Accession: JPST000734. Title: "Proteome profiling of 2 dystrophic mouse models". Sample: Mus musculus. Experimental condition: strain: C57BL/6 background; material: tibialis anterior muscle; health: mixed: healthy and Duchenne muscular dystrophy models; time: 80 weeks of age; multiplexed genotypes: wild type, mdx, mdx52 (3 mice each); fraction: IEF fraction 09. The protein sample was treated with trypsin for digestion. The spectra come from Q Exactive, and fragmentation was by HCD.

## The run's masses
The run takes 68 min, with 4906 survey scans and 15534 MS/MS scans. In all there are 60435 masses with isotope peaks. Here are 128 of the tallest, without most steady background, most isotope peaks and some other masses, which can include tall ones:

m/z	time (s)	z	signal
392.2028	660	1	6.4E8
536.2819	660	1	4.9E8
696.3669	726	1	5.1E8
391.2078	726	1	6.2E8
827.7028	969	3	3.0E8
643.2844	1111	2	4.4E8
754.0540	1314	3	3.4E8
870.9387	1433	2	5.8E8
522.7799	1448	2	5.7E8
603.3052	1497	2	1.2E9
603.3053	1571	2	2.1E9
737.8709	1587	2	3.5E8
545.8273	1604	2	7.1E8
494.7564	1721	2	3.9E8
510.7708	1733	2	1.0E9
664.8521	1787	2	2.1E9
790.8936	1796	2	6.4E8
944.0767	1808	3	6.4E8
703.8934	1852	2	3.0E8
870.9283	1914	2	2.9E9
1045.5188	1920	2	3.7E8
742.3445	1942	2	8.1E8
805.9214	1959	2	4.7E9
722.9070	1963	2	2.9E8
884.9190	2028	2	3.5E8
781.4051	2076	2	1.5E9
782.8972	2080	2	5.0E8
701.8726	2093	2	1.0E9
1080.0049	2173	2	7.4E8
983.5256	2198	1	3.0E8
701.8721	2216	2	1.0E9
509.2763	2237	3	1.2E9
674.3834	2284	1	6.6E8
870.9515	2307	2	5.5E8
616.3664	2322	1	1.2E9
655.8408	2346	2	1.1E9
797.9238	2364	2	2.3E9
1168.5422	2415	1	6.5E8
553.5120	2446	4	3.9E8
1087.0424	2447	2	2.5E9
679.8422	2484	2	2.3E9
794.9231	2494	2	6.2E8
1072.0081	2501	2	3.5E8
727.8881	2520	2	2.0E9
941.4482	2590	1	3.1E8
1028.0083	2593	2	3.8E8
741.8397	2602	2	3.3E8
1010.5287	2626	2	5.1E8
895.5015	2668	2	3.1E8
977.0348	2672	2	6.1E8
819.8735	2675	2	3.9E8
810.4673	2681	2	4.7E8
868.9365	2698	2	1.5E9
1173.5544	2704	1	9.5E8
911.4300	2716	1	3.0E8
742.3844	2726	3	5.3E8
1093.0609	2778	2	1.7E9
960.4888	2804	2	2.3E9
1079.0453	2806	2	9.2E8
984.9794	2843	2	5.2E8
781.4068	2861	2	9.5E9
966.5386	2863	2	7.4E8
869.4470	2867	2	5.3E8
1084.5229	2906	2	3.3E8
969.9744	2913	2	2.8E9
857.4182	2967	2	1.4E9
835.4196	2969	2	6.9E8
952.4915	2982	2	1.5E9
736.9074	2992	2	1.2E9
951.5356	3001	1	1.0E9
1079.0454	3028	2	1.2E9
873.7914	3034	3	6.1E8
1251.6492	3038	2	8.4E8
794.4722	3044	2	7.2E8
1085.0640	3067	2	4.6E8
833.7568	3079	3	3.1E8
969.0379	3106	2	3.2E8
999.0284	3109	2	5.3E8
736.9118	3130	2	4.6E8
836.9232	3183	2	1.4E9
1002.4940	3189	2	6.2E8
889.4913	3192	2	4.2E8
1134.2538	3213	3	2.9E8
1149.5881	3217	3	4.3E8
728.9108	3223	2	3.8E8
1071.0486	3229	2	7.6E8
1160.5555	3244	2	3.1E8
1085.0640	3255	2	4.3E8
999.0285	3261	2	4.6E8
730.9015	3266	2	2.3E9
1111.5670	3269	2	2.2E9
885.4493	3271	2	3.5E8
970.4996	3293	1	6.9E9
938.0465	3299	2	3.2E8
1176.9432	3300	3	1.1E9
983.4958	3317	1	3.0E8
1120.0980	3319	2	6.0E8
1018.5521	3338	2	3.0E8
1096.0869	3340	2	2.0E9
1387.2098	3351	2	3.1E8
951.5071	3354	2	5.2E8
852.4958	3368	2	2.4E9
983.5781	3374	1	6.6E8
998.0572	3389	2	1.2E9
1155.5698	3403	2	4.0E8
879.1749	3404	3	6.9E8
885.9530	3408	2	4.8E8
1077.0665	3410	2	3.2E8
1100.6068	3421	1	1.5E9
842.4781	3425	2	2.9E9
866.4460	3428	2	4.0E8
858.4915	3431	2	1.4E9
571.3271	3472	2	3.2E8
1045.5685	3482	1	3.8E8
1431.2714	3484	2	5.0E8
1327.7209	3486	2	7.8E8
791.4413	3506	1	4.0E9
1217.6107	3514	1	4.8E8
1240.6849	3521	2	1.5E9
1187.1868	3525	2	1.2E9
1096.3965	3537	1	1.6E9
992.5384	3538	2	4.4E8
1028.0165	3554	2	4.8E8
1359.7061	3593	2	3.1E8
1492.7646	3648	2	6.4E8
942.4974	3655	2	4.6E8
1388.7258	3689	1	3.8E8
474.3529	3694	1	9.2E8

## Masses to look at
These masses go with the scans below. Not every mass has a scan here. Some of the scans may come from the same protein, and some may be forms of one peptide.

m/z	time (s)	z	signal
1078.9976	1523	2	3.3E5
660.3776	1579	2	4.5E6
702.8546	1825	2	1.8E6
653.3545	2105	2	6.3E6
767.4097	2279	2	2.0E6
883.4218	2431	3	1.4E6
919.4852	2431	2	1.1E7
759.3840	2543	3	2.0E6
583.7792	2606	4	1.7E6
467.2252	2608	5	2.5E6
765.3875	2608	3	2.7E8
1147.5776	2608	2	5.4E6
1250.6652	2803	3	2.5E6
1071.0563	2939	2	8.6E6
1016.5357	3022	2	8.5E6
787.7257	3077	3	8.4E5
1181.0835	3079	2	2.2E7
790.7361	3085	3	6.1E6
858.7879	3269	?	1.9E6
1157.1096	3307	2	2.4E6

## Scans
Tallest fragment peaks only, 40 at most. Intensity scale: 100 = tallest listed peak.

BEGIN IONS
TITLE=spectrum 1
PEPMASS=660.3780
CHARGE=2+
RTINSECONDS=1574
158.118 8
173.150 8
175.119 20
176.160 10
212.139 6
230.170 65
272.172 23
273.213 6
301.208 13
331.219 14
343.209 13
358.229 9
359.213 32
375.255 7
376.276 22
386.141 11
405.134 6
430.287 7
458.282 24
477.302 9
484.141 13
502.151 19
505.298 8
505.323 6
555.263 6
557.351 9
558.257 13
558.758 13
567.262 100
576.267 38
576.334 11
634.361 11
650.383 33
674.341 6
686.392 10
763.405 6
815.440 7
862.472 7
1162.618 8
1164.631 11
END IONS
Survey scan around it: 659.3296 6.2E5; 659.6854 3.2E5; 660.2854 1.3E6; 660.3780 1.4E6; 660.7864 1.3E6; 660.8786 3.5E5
Peak identities: whole tag at 230.170 | a1 at 331.219 | b1 at 359.213 | y1 at 376.276 | a2 at 430.287 | b2 at 458.282 | y2 at 505.323 | b3 at 557.351 | y3 at 634.361 | b4 at 686.392 | y4 at 763.405 | b5 at 815.440 | y5 at 862.472
Call: (tmt)-EVVEEEK(tmt), confident

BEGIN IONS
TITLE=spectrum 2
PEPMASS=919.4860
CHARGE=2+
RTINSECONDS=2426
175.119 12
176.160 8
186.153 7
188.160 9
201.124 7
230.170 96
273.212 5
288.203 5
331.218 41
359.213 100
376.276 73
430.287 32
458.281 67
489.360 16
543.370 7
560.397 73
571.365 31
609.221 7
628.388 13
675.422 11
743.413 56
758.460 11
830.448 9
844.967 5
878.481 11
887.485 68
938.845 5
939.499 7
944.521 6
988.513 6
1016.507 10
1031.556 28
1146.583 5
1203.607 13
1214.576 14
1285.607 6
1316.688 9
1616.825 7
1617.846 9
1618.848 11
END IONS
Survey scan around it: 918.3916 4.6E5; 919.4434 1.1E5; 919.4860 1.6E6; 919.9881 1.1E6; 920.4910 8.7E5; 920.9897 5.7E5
Peak identities: whole tag at 230.170 | a1 at 331.218 | b1 at 359.213 | y1 at 376.276 | a2 at 430.287 | b2 at 458.281 | y2 at 489.360 | a3 at 543.370 | y3 at 560.397 | b3 at 571.365 | b4 at 628.388 | y4 at 675.422 | b5 at 743.413 | y5-CH4SO at 758.460 | b6 at 830.448 | parent-CH4SO++ at 887.485 | y7-CH4SO at 944.521 | a8 at 988.513 | b8 at 1016.507 | y8-CH4SO at 1031.556 | y9-CH4SO at 1146.583 | y10-CH4SO at 1203.607 | b10-CH4SO at 1214.576 | b11-CH4SO at 1285.607 | y11-CH4SO at 1316.688
Call: (tmt)-EVLGDSGEM(ox)DALK(tmt), confident

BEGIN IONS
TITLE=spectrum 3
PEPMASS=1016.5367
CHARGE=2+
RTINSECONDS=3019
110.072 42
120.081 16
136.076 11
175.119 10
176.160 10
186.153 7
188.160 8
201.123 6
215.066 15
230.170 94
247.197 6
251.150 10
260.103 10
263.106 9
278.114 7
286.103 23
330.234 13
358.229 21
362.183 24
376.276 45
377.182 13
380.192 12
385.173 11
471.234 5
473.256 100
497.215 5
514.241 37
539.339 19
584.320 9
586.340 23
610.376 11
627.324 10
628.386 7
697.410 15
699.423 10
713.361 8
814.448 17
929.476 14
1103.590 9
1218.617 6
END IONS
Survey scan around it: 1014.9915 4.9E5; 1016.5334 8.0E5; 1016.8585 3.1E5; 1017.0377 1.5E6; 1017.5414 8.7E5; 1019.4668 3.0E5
Peak identities: imm Y at 136.076 | whole tag at 230.170 | a1 at 330.234 | b1 at 358.229 | y1 at 376.276 | b2 at 473.256 | y2 at 539.339 | b3 at 586.340 | y3 at 610.376 | y4 at 697.410 | b4 at 699.423 | b5 at 814.448 | b6 at 929.476 | y8 at 1103.590 | y9 at 1218.617
Call: (tmt)-QDILDDSGYVSAYK(tmt), confident

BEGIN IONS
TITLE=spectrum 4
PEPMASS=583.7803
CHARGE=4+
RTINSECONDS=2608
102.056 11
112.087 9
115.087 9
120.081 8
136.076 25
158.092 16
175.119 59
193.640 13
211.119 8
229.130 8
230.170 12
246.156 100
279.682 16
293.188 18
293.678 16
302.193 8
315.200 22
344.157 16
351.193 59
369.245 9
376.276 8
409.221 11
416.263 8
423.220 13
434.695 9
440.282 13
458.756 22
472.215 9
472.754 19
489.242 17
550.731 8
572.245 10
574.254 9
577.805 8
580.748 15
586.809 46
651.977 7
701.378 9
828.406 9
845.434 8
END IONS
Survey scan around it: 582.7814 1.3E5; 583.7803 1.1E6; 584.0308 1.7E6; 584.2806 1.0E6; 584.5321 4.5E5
Peak identities: imm E at 102.056 | imm R-NH3 at 112.087 | imm Y at 136.076 | y1-NH3 at 158.092 | y1 at 175.119 | b1++ at 193.640 | y2-NH3 at 229.130 | whole tag at 230.170 | y2 at 246.156 | b3++ at 293.678 | y3-NH3 at 344.157 | b4++ at 351.193 | b6++ at 423.220 | y7++ at 434.695 | b2-NH3 at 440.282 | y4-NH3 at 472.215 | b7++ at 472.754 | y4 at 489.242 | b9-H2O++ at 577.805 | y9++ at 580.748 | b9++ at 586.809 | b4 at 701.378 | b6-NH3 at 828.406 | b6 at 845.434
Call: (tmt)-RAEDGSVIDYELIDQDAR, carrying a calcium ion in place of two protons (+37.947 Da) at an undetermined site, probable

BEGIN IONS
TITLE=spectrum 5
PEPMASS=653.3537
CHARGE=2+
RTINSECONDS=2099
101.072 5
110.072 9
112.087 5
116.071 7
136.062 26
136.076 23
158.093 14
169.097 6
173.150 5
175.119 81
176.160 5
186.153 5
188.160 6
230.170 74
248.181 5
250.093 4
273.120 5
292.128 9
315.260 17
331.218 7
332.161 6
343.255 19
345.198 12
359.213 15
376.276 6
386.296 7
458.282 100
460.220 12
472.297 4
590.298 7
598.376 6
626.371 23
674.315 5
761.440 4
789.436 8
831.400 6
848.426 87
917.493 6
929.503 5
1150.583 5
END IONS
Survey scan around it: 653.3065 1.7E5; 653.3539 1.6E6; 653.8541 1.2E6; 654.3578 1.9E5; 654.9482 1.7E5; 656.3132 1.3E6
Peak identities: imm Q at 101.072 | imm R-NH3 at 112.087 | imm Y at 136.076 | y1-NH3 at 158.093 | int PA at 169.097 | y1 at 175.119 | whole tag at 230.170 | y2-NH3 at 273.120 | int YQ at 292.128 | a1 at 315.260 | y5-NH3++ at 332.161 | b1 at 343.255 | b2 at 458.282 | int PAYQ at 460.220 | a4 at 598.376 | b4 at 626.371 | int PAYQVD at 674.315 | a5 at 761.440 | b5 at 789.436 | y7-NH3 at 831.400 | y7 at 848.426 | b6 at 917.493
Call: (tmt)-LDPAYQVDR, confident

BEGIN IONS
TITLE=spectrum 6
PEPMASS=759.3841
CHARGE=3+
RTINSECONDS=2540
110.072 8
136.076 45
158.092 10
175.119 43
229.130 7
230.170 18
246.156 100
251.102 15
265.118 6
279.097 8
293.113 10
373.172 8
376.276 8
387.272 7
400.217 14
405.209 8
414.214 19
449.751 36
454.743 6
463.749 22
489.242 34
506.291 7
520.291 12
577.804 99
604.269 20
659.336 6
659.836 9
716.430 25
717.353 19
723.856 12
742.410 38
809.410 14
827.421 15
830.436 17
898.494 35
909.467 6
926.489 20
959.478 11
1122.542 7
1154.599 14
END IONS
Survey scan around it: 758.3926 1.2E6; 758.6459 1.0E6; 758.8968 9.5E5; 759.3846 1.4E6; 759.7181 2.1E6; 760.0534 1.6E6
Against scan 4, the neutral mass is about 55.96 Da lighter. The peaks in common include that scan's y1, y2 and y4.
Peak identities: imm Y at 136.076 | y1-NH3 at 158.092 | y1 at 175.119 | y2-NH3 at 229.130 | whole tag at 230.170 | y2 at 246.156 | int DY-CO at 251.102 | int YE-CO at 265.118 | int DY at 279.097 | int YE at 293.113 | b6-H2O++ at 405.209 | b6++ at 414.214 | b7-H2O++ at 454.743 | b7++ at 463.749 | y4 at 489.242 | b8++ at 520.291 | b9++ at 577.804 | y5 at 604.269 | b10++ at 659.336 | b10++ isotope at 659.836 | y6 at 717.353 | b11++ at 723.856 | b6-H2O at 809.410 | b6 at 827.421 | y7 at 830.436 | a7 at 898.494 | b7-NH3 at 909.467 | b7 at 926.489 | y8 at 959.478 | y9 at 1122.542 | b9 at 1154.599
Call: (tmt)-RAED(-h2o)GSVIDYELIDQDAR, possible; alternatively (tmt)-RAEDGS(-h2o)VIDYELIDQDAR, unlikely; alternatively (tmt)-RAE(-h2o)DGSVIDYELIDQDAR, unlikely

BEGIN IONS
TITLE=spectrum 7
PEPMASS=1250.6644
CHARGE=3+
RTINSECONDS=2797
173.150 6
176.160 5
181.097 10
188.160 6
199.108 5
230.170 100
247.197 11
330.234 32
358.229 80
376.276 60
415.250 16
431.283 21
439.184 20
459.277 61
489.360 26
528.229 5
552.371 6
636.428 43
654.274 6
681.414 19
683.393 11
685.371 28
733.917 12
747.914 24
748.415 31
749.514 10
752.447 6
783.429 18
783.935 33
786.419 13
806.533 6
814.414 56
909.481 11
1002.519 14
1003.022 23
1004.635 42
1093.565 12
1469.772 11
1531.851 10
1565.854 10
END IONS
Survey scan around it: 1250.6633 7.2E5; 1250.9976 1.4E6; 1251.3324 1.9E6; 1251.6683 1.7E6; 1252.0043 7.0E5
Peak identities: int TP-H2O at 181.097 | int TP at 199.108 | whole tag at 230.170 | a1 at 330.234 | b1 at 358.229 | y1 at 376.276 | a2 at 431.283 | int PPED at 439.184 | b2 at 459.277 | y2 at 489.360 | int PTAEE at 528.229 | int PPK(tmt) at 552.371 | y3 at 636.428 | int PPEDQS at 654.274 | int EPPK(tmt) at 681.414 | b8++ at 683.393 | b4 at 685.371 | b9++ at 747.914 | b9++ isotope at 748.415 | y4 at 749.514 | int PPK(tmt)EA at 752.447 | b10++ at 783.429 | b10++ isotope at 783.935 | a5 at 786.419 | y5 at 806.533 | b5 at 814.414 | b14++ at 1002.519 | b14++ isotope at 1003.022 | y7 at 1004.635 | y12 at 1531.851 | b10 at 1565.854
Call: (tmt)-QTPEEPPK(tmt)EAPPEDQSPTAEEPTGIFLK(tmt), confident

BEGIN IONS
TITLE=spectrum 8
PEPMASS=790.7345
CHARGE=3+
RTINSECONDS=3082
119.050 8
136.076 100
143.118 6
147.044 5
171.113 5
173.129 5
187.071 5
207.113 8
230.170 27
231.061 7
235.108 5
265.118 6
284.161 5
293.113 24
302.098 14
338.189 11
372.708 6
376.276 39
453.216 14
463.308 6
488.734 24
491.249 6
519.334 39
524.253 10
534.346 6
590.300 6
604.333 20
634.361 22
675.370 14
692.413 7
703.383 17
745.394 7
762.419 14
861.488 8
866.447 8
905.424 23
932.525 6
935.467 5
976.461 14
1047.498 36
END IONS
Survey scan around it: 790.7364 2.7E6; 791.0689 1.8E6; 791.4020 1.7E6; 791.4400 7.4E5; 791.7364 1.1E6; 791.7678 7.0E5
Peak identities: imm Y at 136.076 | int VA-CO at 143.118 | int VA at 171.113 | int AD at 187.071 | int AY-CO at 207.113 | whole tag at 230.170 | int DD at 231.061 | int AY at 235.108 | int YE-CO at 265.118 | int YE at 293.113 | int ADD at 302.098 | y4-H2O++ at 372.708 | y1 at 376.276 | b2 at 491.249 | y2 at 519.334 | b3 at 604.333 | y3 at 634.361 | b4 at 675.370 | y4-NH3 at 745.394 | y4 at 762.419 | y5 at 861.488 | b6 at 905.424 | y6 at 932.525 | b7 at 976.461 | b8 at 1047.498
Call: (tmt)-C(cam)TLADDAAYEVAVQDE(me)K(tmt), probable

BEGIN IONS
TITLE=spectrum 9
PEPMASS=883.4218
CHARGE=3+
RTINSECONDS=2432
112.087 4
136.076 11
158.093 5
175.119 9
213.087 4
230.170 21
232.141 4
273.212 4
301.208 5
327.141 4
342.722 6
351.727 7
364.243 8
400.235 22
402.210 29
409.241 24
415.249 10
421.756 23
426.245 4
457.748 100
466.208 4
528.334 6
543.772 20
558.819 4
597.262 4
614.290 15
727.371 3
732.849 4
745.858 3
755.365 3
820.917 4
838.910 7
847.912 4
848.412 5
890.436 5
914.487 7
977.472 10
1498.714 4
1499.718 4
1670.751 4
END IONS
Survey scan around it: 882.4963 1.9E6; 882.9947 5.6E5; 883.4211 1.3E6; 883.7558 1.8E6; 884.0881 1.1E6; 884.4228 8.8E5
Peak identities: imm R-NH3 at 112.087 | imm Y at 136.076 | y1-NH3 at 158.093 | y1 at 175.119 | int PD at 213.087 | whole tag at 230.170 | y2 at 232.141 | a1 at 273.212 | b1 at 301.208 | b4++ at 342.722 | b5++ at 400.235 | y4-CH4SO at 402.210 | b2 at 415.249 | b6++ at 457.748 | y4 at 466.208 | b3 at 528.334 | b8++ at 543.772 | b10-NH3++ at 614.290 | y7-CH4SO at 727.371 | b12-H2O++ at 745.858 | b14-H2O++ at 838.910 | b14++ at 847.912 | b14++ isotope at 848.412 | y8-CH4SO at 890.436 | b6 at 914.487 | b16-NH3++ at 977.472 | y14-CH4SO at 1498.714 | y14-CH4SO isotope at 1499.718
Call: (tmt)-ANIRDN(deam)GDGTYTVSYLPDM(ox)SGR, confident

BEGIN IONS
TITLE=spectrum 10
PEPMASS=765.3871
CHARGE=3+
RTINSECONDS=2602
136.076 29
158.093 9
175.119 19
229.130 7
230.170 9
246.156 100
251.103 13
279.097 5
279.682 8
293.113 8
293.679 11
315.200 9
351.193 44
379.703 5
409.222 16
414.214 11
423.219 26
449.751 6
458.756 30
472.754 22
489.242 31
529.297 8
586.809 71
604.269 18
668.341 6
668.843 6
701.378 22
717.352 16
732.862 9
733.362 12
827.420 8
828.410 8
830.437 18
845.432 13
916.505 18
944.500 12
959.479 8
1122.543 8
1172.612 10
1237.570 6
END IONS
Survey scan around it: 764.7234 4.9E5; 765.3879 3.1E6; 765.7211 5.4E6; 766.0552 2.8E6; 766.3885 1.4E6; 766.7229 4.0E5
Against scan 4, this peptide measures about 37.95 Da lighter. The peaks in common include scan 4's b4++, b6, b6++, b7++, b9++, y1, y2 and y4.
Peak identities: imm Y at 136.076 | y1-NH3 at 158.093 | y1 at 175.119 | y2-NH3 at 229.130 | whole tag at 230.170 | y2 at 246.156 | int DY-CO at 251.103 | int DY at 279.097 | int YE at 293.113 | b3++ at 293.679 | b4++ at 351.193 | b5++ at 379.703 | b6-H2O++ at 414.214 | b6++ at 423.219 | b7++ at 472.754 | y4 at 489.242 | b8++ at 529.297 | b9++ at 586.809 | y5 at 604.269 | b10++ at 668.341 | b10++ isotope at 668.843 | b4 at 701.378 | y6 at 717.352 | b11++ at 732.862 | b11++ isotope at 733.362 | b6-H2O at 827.420 | b6-NH3 at 828.410 | y7 at 830.437 | b6 at 845.432 | a7 at 916.505 | b7 at 944.500 | y8 at 959.479 | y9 at 1122.543 | b9 at 1172.612 | y10 at 1237.570
Call: (tmt)-RAEDGSVIDYELIDQDAR, confident

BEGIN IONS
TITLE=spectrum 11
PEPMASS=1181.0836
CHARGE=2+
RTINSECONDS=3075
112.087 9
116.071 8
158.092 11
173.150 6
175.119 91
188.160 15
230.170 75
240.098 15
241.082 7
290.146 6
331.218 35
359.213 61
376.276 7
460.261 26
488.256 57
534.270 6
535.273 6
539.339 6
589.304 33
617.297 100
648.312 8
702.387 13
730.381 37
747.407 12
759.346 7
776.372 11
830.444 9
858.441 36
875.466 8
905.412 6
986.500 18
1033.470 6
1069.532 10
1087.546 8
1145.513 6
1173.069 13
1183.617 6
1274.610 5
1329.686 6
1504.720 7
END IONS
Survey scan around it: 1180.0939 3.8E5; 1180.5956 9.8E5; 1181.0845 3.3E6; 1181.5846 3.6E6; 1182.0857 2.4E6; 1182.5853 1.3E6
Peak identities: imm R-NH3 at 112.087 | y1-NH3 at 158.092 | y1 at 175.119 | whole tag at 230.170 | y2 at 290.146 | a1 at 331.218 | b1 at 359.213 | a2 at 460.261 | b2 at 488.256 | y4 at 534.270 | a3 at 589.304 | b3 at 617.297 | y5 at 648.312 | a4 at 702.387 | b4 at 730.381 | y6-NH3 at 759.346 | y6 at 776.372 | a5 at 830.444 | b5 at 858.441 | y7 at 905.412 | b6 at 986.500 | y8 at 1033.470 | b7-H2O at 1069.532 | b7 at 1087.546 | y10 at 1274.610
Call: (tmt)-EEELQQTLQQEQNMLDR, confident

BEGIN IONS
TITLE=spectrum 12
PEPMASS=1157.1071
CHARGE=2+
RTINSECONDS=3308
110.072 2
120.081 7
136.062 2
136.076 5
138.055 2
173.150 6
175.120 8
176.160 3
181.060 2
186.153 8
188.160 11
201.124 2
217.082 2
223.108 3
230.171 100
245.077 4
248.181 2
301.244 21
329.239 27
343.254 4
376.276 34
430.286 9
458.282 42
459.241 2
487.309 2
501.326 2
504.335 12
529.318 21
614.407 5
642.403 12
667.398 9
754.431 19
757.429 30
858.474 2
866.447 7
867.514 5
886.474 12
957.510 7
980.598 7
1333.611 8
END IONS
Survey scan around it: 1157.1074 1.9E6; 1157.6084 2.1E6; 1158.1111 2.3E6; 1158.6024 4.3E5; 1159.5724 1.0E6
Peak identities: imm Y at 136.076 | int LS at 201.124 | int TD at 217.082 | whole tag at 230.171 | int DE at 245.077 | a1 at 301.244 | b1 at 329.239 | y1 at 376.276 | a2 at 430.286 | b2 at 458.282 | y2-NH3 at 487.309 | a3 at 501.326 | y2 at 504.335 | b3 at 529.318 | a4 at 614.407 | b4 at 642.403 | y3 at 667.398 | y4 at 754.431 | b5 at 757.429 | a6 at 858.474 | y5 at 867.514 | b6 at 886.474 | b7 at 957.510 | y6 at 980.598 | b10 at 1333.611
Call: (tmt)-VEALDEAC(cam)TDLLSYQK(tmt), confident

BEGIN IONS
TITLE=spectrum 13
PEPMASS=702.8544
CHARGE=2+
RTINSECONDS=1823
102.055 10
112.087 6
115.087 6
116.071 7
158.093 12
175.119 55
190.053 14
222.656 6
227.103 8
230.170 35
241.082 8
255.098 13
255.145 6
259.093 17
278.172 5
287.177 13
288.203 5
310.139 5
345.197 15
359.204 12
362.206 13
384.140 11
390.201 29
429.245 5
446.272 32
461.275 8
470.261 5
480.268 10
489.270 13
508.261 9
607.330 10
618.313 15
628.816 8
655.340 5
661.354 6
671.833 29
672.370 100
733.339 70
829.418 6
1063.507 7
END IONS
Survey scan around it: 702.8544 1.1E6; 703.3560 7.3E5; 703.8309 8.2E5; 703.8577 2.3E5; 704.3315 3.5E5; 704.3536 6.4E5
Peak identities: imm E at 102.055 | imm R-NH3 at 112.087 | y1-NH3 at 158.093 | y1 at 175.119 | int PE at 227.103 | whole tag at 230.170 | y2 at 288.203 | a1 at 362.206 | b1 at 390.201 | y4-NH3 at 429.245 | y4 at 446.272 | a2 at 461.275 | b2 at 489.270 | y9++ at 508.261 | b3 at 618.313 | y6-NH3 at 655.340 | y6 at 672.370 | b4 at 733.339
Call: (tmt)-C(cam)VEDPETGLR, confident

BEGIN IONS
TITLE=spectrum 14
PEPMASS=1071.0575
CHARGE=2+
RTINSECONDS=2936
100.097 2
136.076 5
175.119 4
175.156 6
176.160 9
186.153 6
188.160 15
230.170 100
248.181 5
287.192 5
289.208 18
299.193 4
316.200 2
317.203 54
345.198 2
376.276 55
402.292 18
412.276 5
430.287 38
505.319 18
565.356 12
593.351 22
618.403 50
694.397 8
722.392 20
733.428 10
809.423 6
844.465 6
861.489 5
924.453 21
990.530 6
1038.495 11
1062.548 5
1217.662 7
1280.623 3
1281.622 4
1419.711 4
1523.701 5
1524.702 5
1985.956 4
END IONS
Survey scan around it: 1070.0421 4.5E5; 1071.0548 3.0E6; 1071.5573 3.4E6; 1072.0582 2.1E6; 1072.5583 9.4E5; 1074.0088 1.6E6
Peak identities: imm Y at 136.076 | whole tag at 230.170 | a1 at 289.208 | b1 at 317.203 | y1 at 376.276 | a2 at 402.292 | b2-H2O at 412.276 | b2 at 430.287 | y2 at 505.319 | a3 at 565.356 | b3 at 593.351 | y3 at 618.403 | a4 at 694.397 | b4 at 722.392 | y4 at 733.428 | b5 at 809.423 | y5-NH3 at 844.465 | y5 at 861.489 | b6 at 924.453 | y6 at 990.530 | b7 at 1038.495 | parent-NH3++ at 1062.548 | y8 at 1217.662 | b9 at 1280.623 | b9 isotope at 1281.622 | y10 at 1419.711 | b11 at 1523.701 | b11 isotope at 1524.702
Call: (tmt)-SLYESDNLEQDLEK(tmt), confident

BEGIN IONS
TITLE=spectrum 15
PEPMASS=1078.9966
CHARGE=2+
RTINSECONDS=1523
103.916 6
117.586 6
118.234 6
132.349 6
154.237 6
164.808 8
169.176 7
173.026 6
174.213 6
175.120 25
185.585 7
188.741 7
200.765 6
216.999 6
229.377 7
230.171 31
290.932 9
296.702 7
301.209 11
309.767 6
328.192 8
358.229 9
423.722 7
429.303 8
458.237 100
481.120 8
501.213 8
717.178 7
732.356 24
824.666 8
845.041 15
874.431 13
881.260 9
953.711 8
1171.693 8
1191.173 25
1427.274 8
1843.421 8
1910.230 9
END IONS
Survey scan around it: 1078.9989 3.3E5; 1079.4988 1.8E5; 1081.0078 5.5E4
Peak identities: y1 at 175.120 | whole tag at 230.171 | b1 at 301.209 | b2 at 358.229 | a3 at 429.303 | y4 at 458.237 | b5 at 732.356 | b7 at 874.431
Call: (tmt)-AGVC(cam)DAAAPGEGGGGGADGPER, probable

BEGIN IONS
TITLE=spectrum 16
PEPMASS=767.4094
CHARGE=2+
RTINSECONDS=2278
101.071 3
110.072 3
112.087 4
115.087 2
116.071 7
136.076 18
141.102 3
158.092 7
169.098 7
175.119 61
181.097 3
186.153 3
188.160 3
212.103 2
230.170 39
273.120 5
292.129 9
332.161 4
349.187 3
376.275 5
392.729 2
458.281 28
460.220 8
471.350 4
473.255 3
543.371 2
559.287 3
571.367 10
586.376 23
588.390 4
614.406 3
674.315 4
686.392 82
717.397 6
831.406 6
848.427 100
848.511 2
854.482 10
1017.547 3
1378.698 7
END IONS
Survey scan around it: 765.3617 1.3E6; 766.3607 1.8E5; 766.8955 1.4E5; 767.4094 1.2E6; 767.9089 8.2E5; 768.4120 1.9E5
Relative to scan 5, the neutral mass is about 228.11 Da heavier. Shared peaks include scan 5's y1 and y7. Shifted by that mass: that scan's b1 to 571.367 (b2 here), b2 to 686.392 (b3 here), b4 to 854.482 (b5 here), b5 to 1017.547 (b6 here).
Peak identities: imm Q at 101.071 | imm R-NH3 at 112.087 | imm Y at 136.076 | int PA-CO at 141.102 | y1-NH3 at 158.092 | int PA at 169.098 | y1 at 175.119 | whole tag at 230.170 | y2-NH3 at 273.120 | int YQ at 292.129 | y5-NH3++ at 332.161 | b1 at 458.281 | int PAYQ at 460.220 | a2 at 543.371 | int PAYQV at 559.287 | b2 at 571.367 | int PAYQVD at 674.315 | b3 at 686.392 | y7-NH3 at 831.406 | y7 at 848.427 | b5 at 854.482 | b6 at 1017.547
Call: (tmt)-K(succ)LDPAYQVDR, probable

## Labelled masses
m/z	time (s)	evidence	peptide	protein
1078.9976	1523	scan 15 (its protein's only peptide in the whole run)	(tmt)-AGVC(cam)DAAAPGEGGGGGADGPER	Tapt1 (rests on one peptide)
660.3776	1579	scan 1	(tmt)-EVVEEEK(tmt)	Mybpc2
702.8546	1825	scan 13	(tmt)-C(cam)VEDPETGLR	Plec
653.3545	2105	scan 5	(tmt)-LDPAYQVDR	Mybpc2
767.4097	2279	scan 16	(tmt)-K(succ)LDPAYQVDR	Mybpc2
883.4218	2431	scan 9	(tmt)-ANIRDN(deam)GDGTYTVSYLPDM(ox)SGR	Flnc
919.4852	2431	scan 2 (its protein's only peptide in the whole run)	(tmt)-EVLGDSGEM(ox)DALK(tmt)	Scn4a (rests on one peptide)
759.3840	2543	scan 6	(tmt)-RAED(-h2o)GSVIDYELIDQDAR (site uncertain)	Anxa2
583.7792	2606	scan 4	(tmt)-RAEDGSVIDYELIDQDAR, carrying a calcium ion in place of two protons (+37.947 Da) at an undetermined site	Anxa2
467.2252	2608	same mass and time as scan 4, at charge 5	(tmt)-RAEDGSVIDYELIDQDAR + a calcium ion in place of two protons (+37.947 Da) (site open)	Anxa2
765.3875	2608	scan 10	(tmt)-RAEDGSVIDYELIDQDAR	Anxa2
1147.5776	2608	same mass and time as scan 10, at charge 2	(tmt)-RAEDGSVIDYELIDQDAR	Anxa2
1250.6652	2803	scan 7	(tmt)-QTPEEPPK(tmt)EAPPEDQSPTAEEPTGIFLK(tmt)	Mybpc2
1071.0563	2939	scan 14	(tmt)-SLYESDNLEQDLEK(tmt)	Ace
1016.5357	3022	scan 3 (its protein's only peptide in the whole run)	(tmt)-QDILDDSGYVSAYK(tmt)	Tppp3 (rests on one peptide)
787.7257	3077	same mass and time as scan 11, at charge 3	(tmt)-EEELQQTLQQEQNMLDR	Plec
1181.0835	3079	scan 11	(tmt)-EEELQQTLQQEQNMLDR	Plec
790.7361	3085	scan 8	(tmt)-C(cam)TLADDAAYEVAVQDE(me)K(tmt)	Mybpc2
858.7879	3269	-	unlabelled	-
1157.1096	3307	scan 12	(tmt)-VEALDEAC(cam)TDLLSYQK(tmt)	Phka1

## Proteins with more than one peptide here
- Scans 1, 5, 7, 8 and 16: 5 peptides of Myosin-binding protein C, fast-type (Mybpc2, Q5XKE0). These scans cover residues 25-52, 188-194, 256-265 and 313-329 of its 1136 residues.
- Scans 11 and 13: 2 peptides of Plectin (Plec, Q9QXS1). These scans cover residues 2207-2223 and 3015-3024 of its 4691 residues.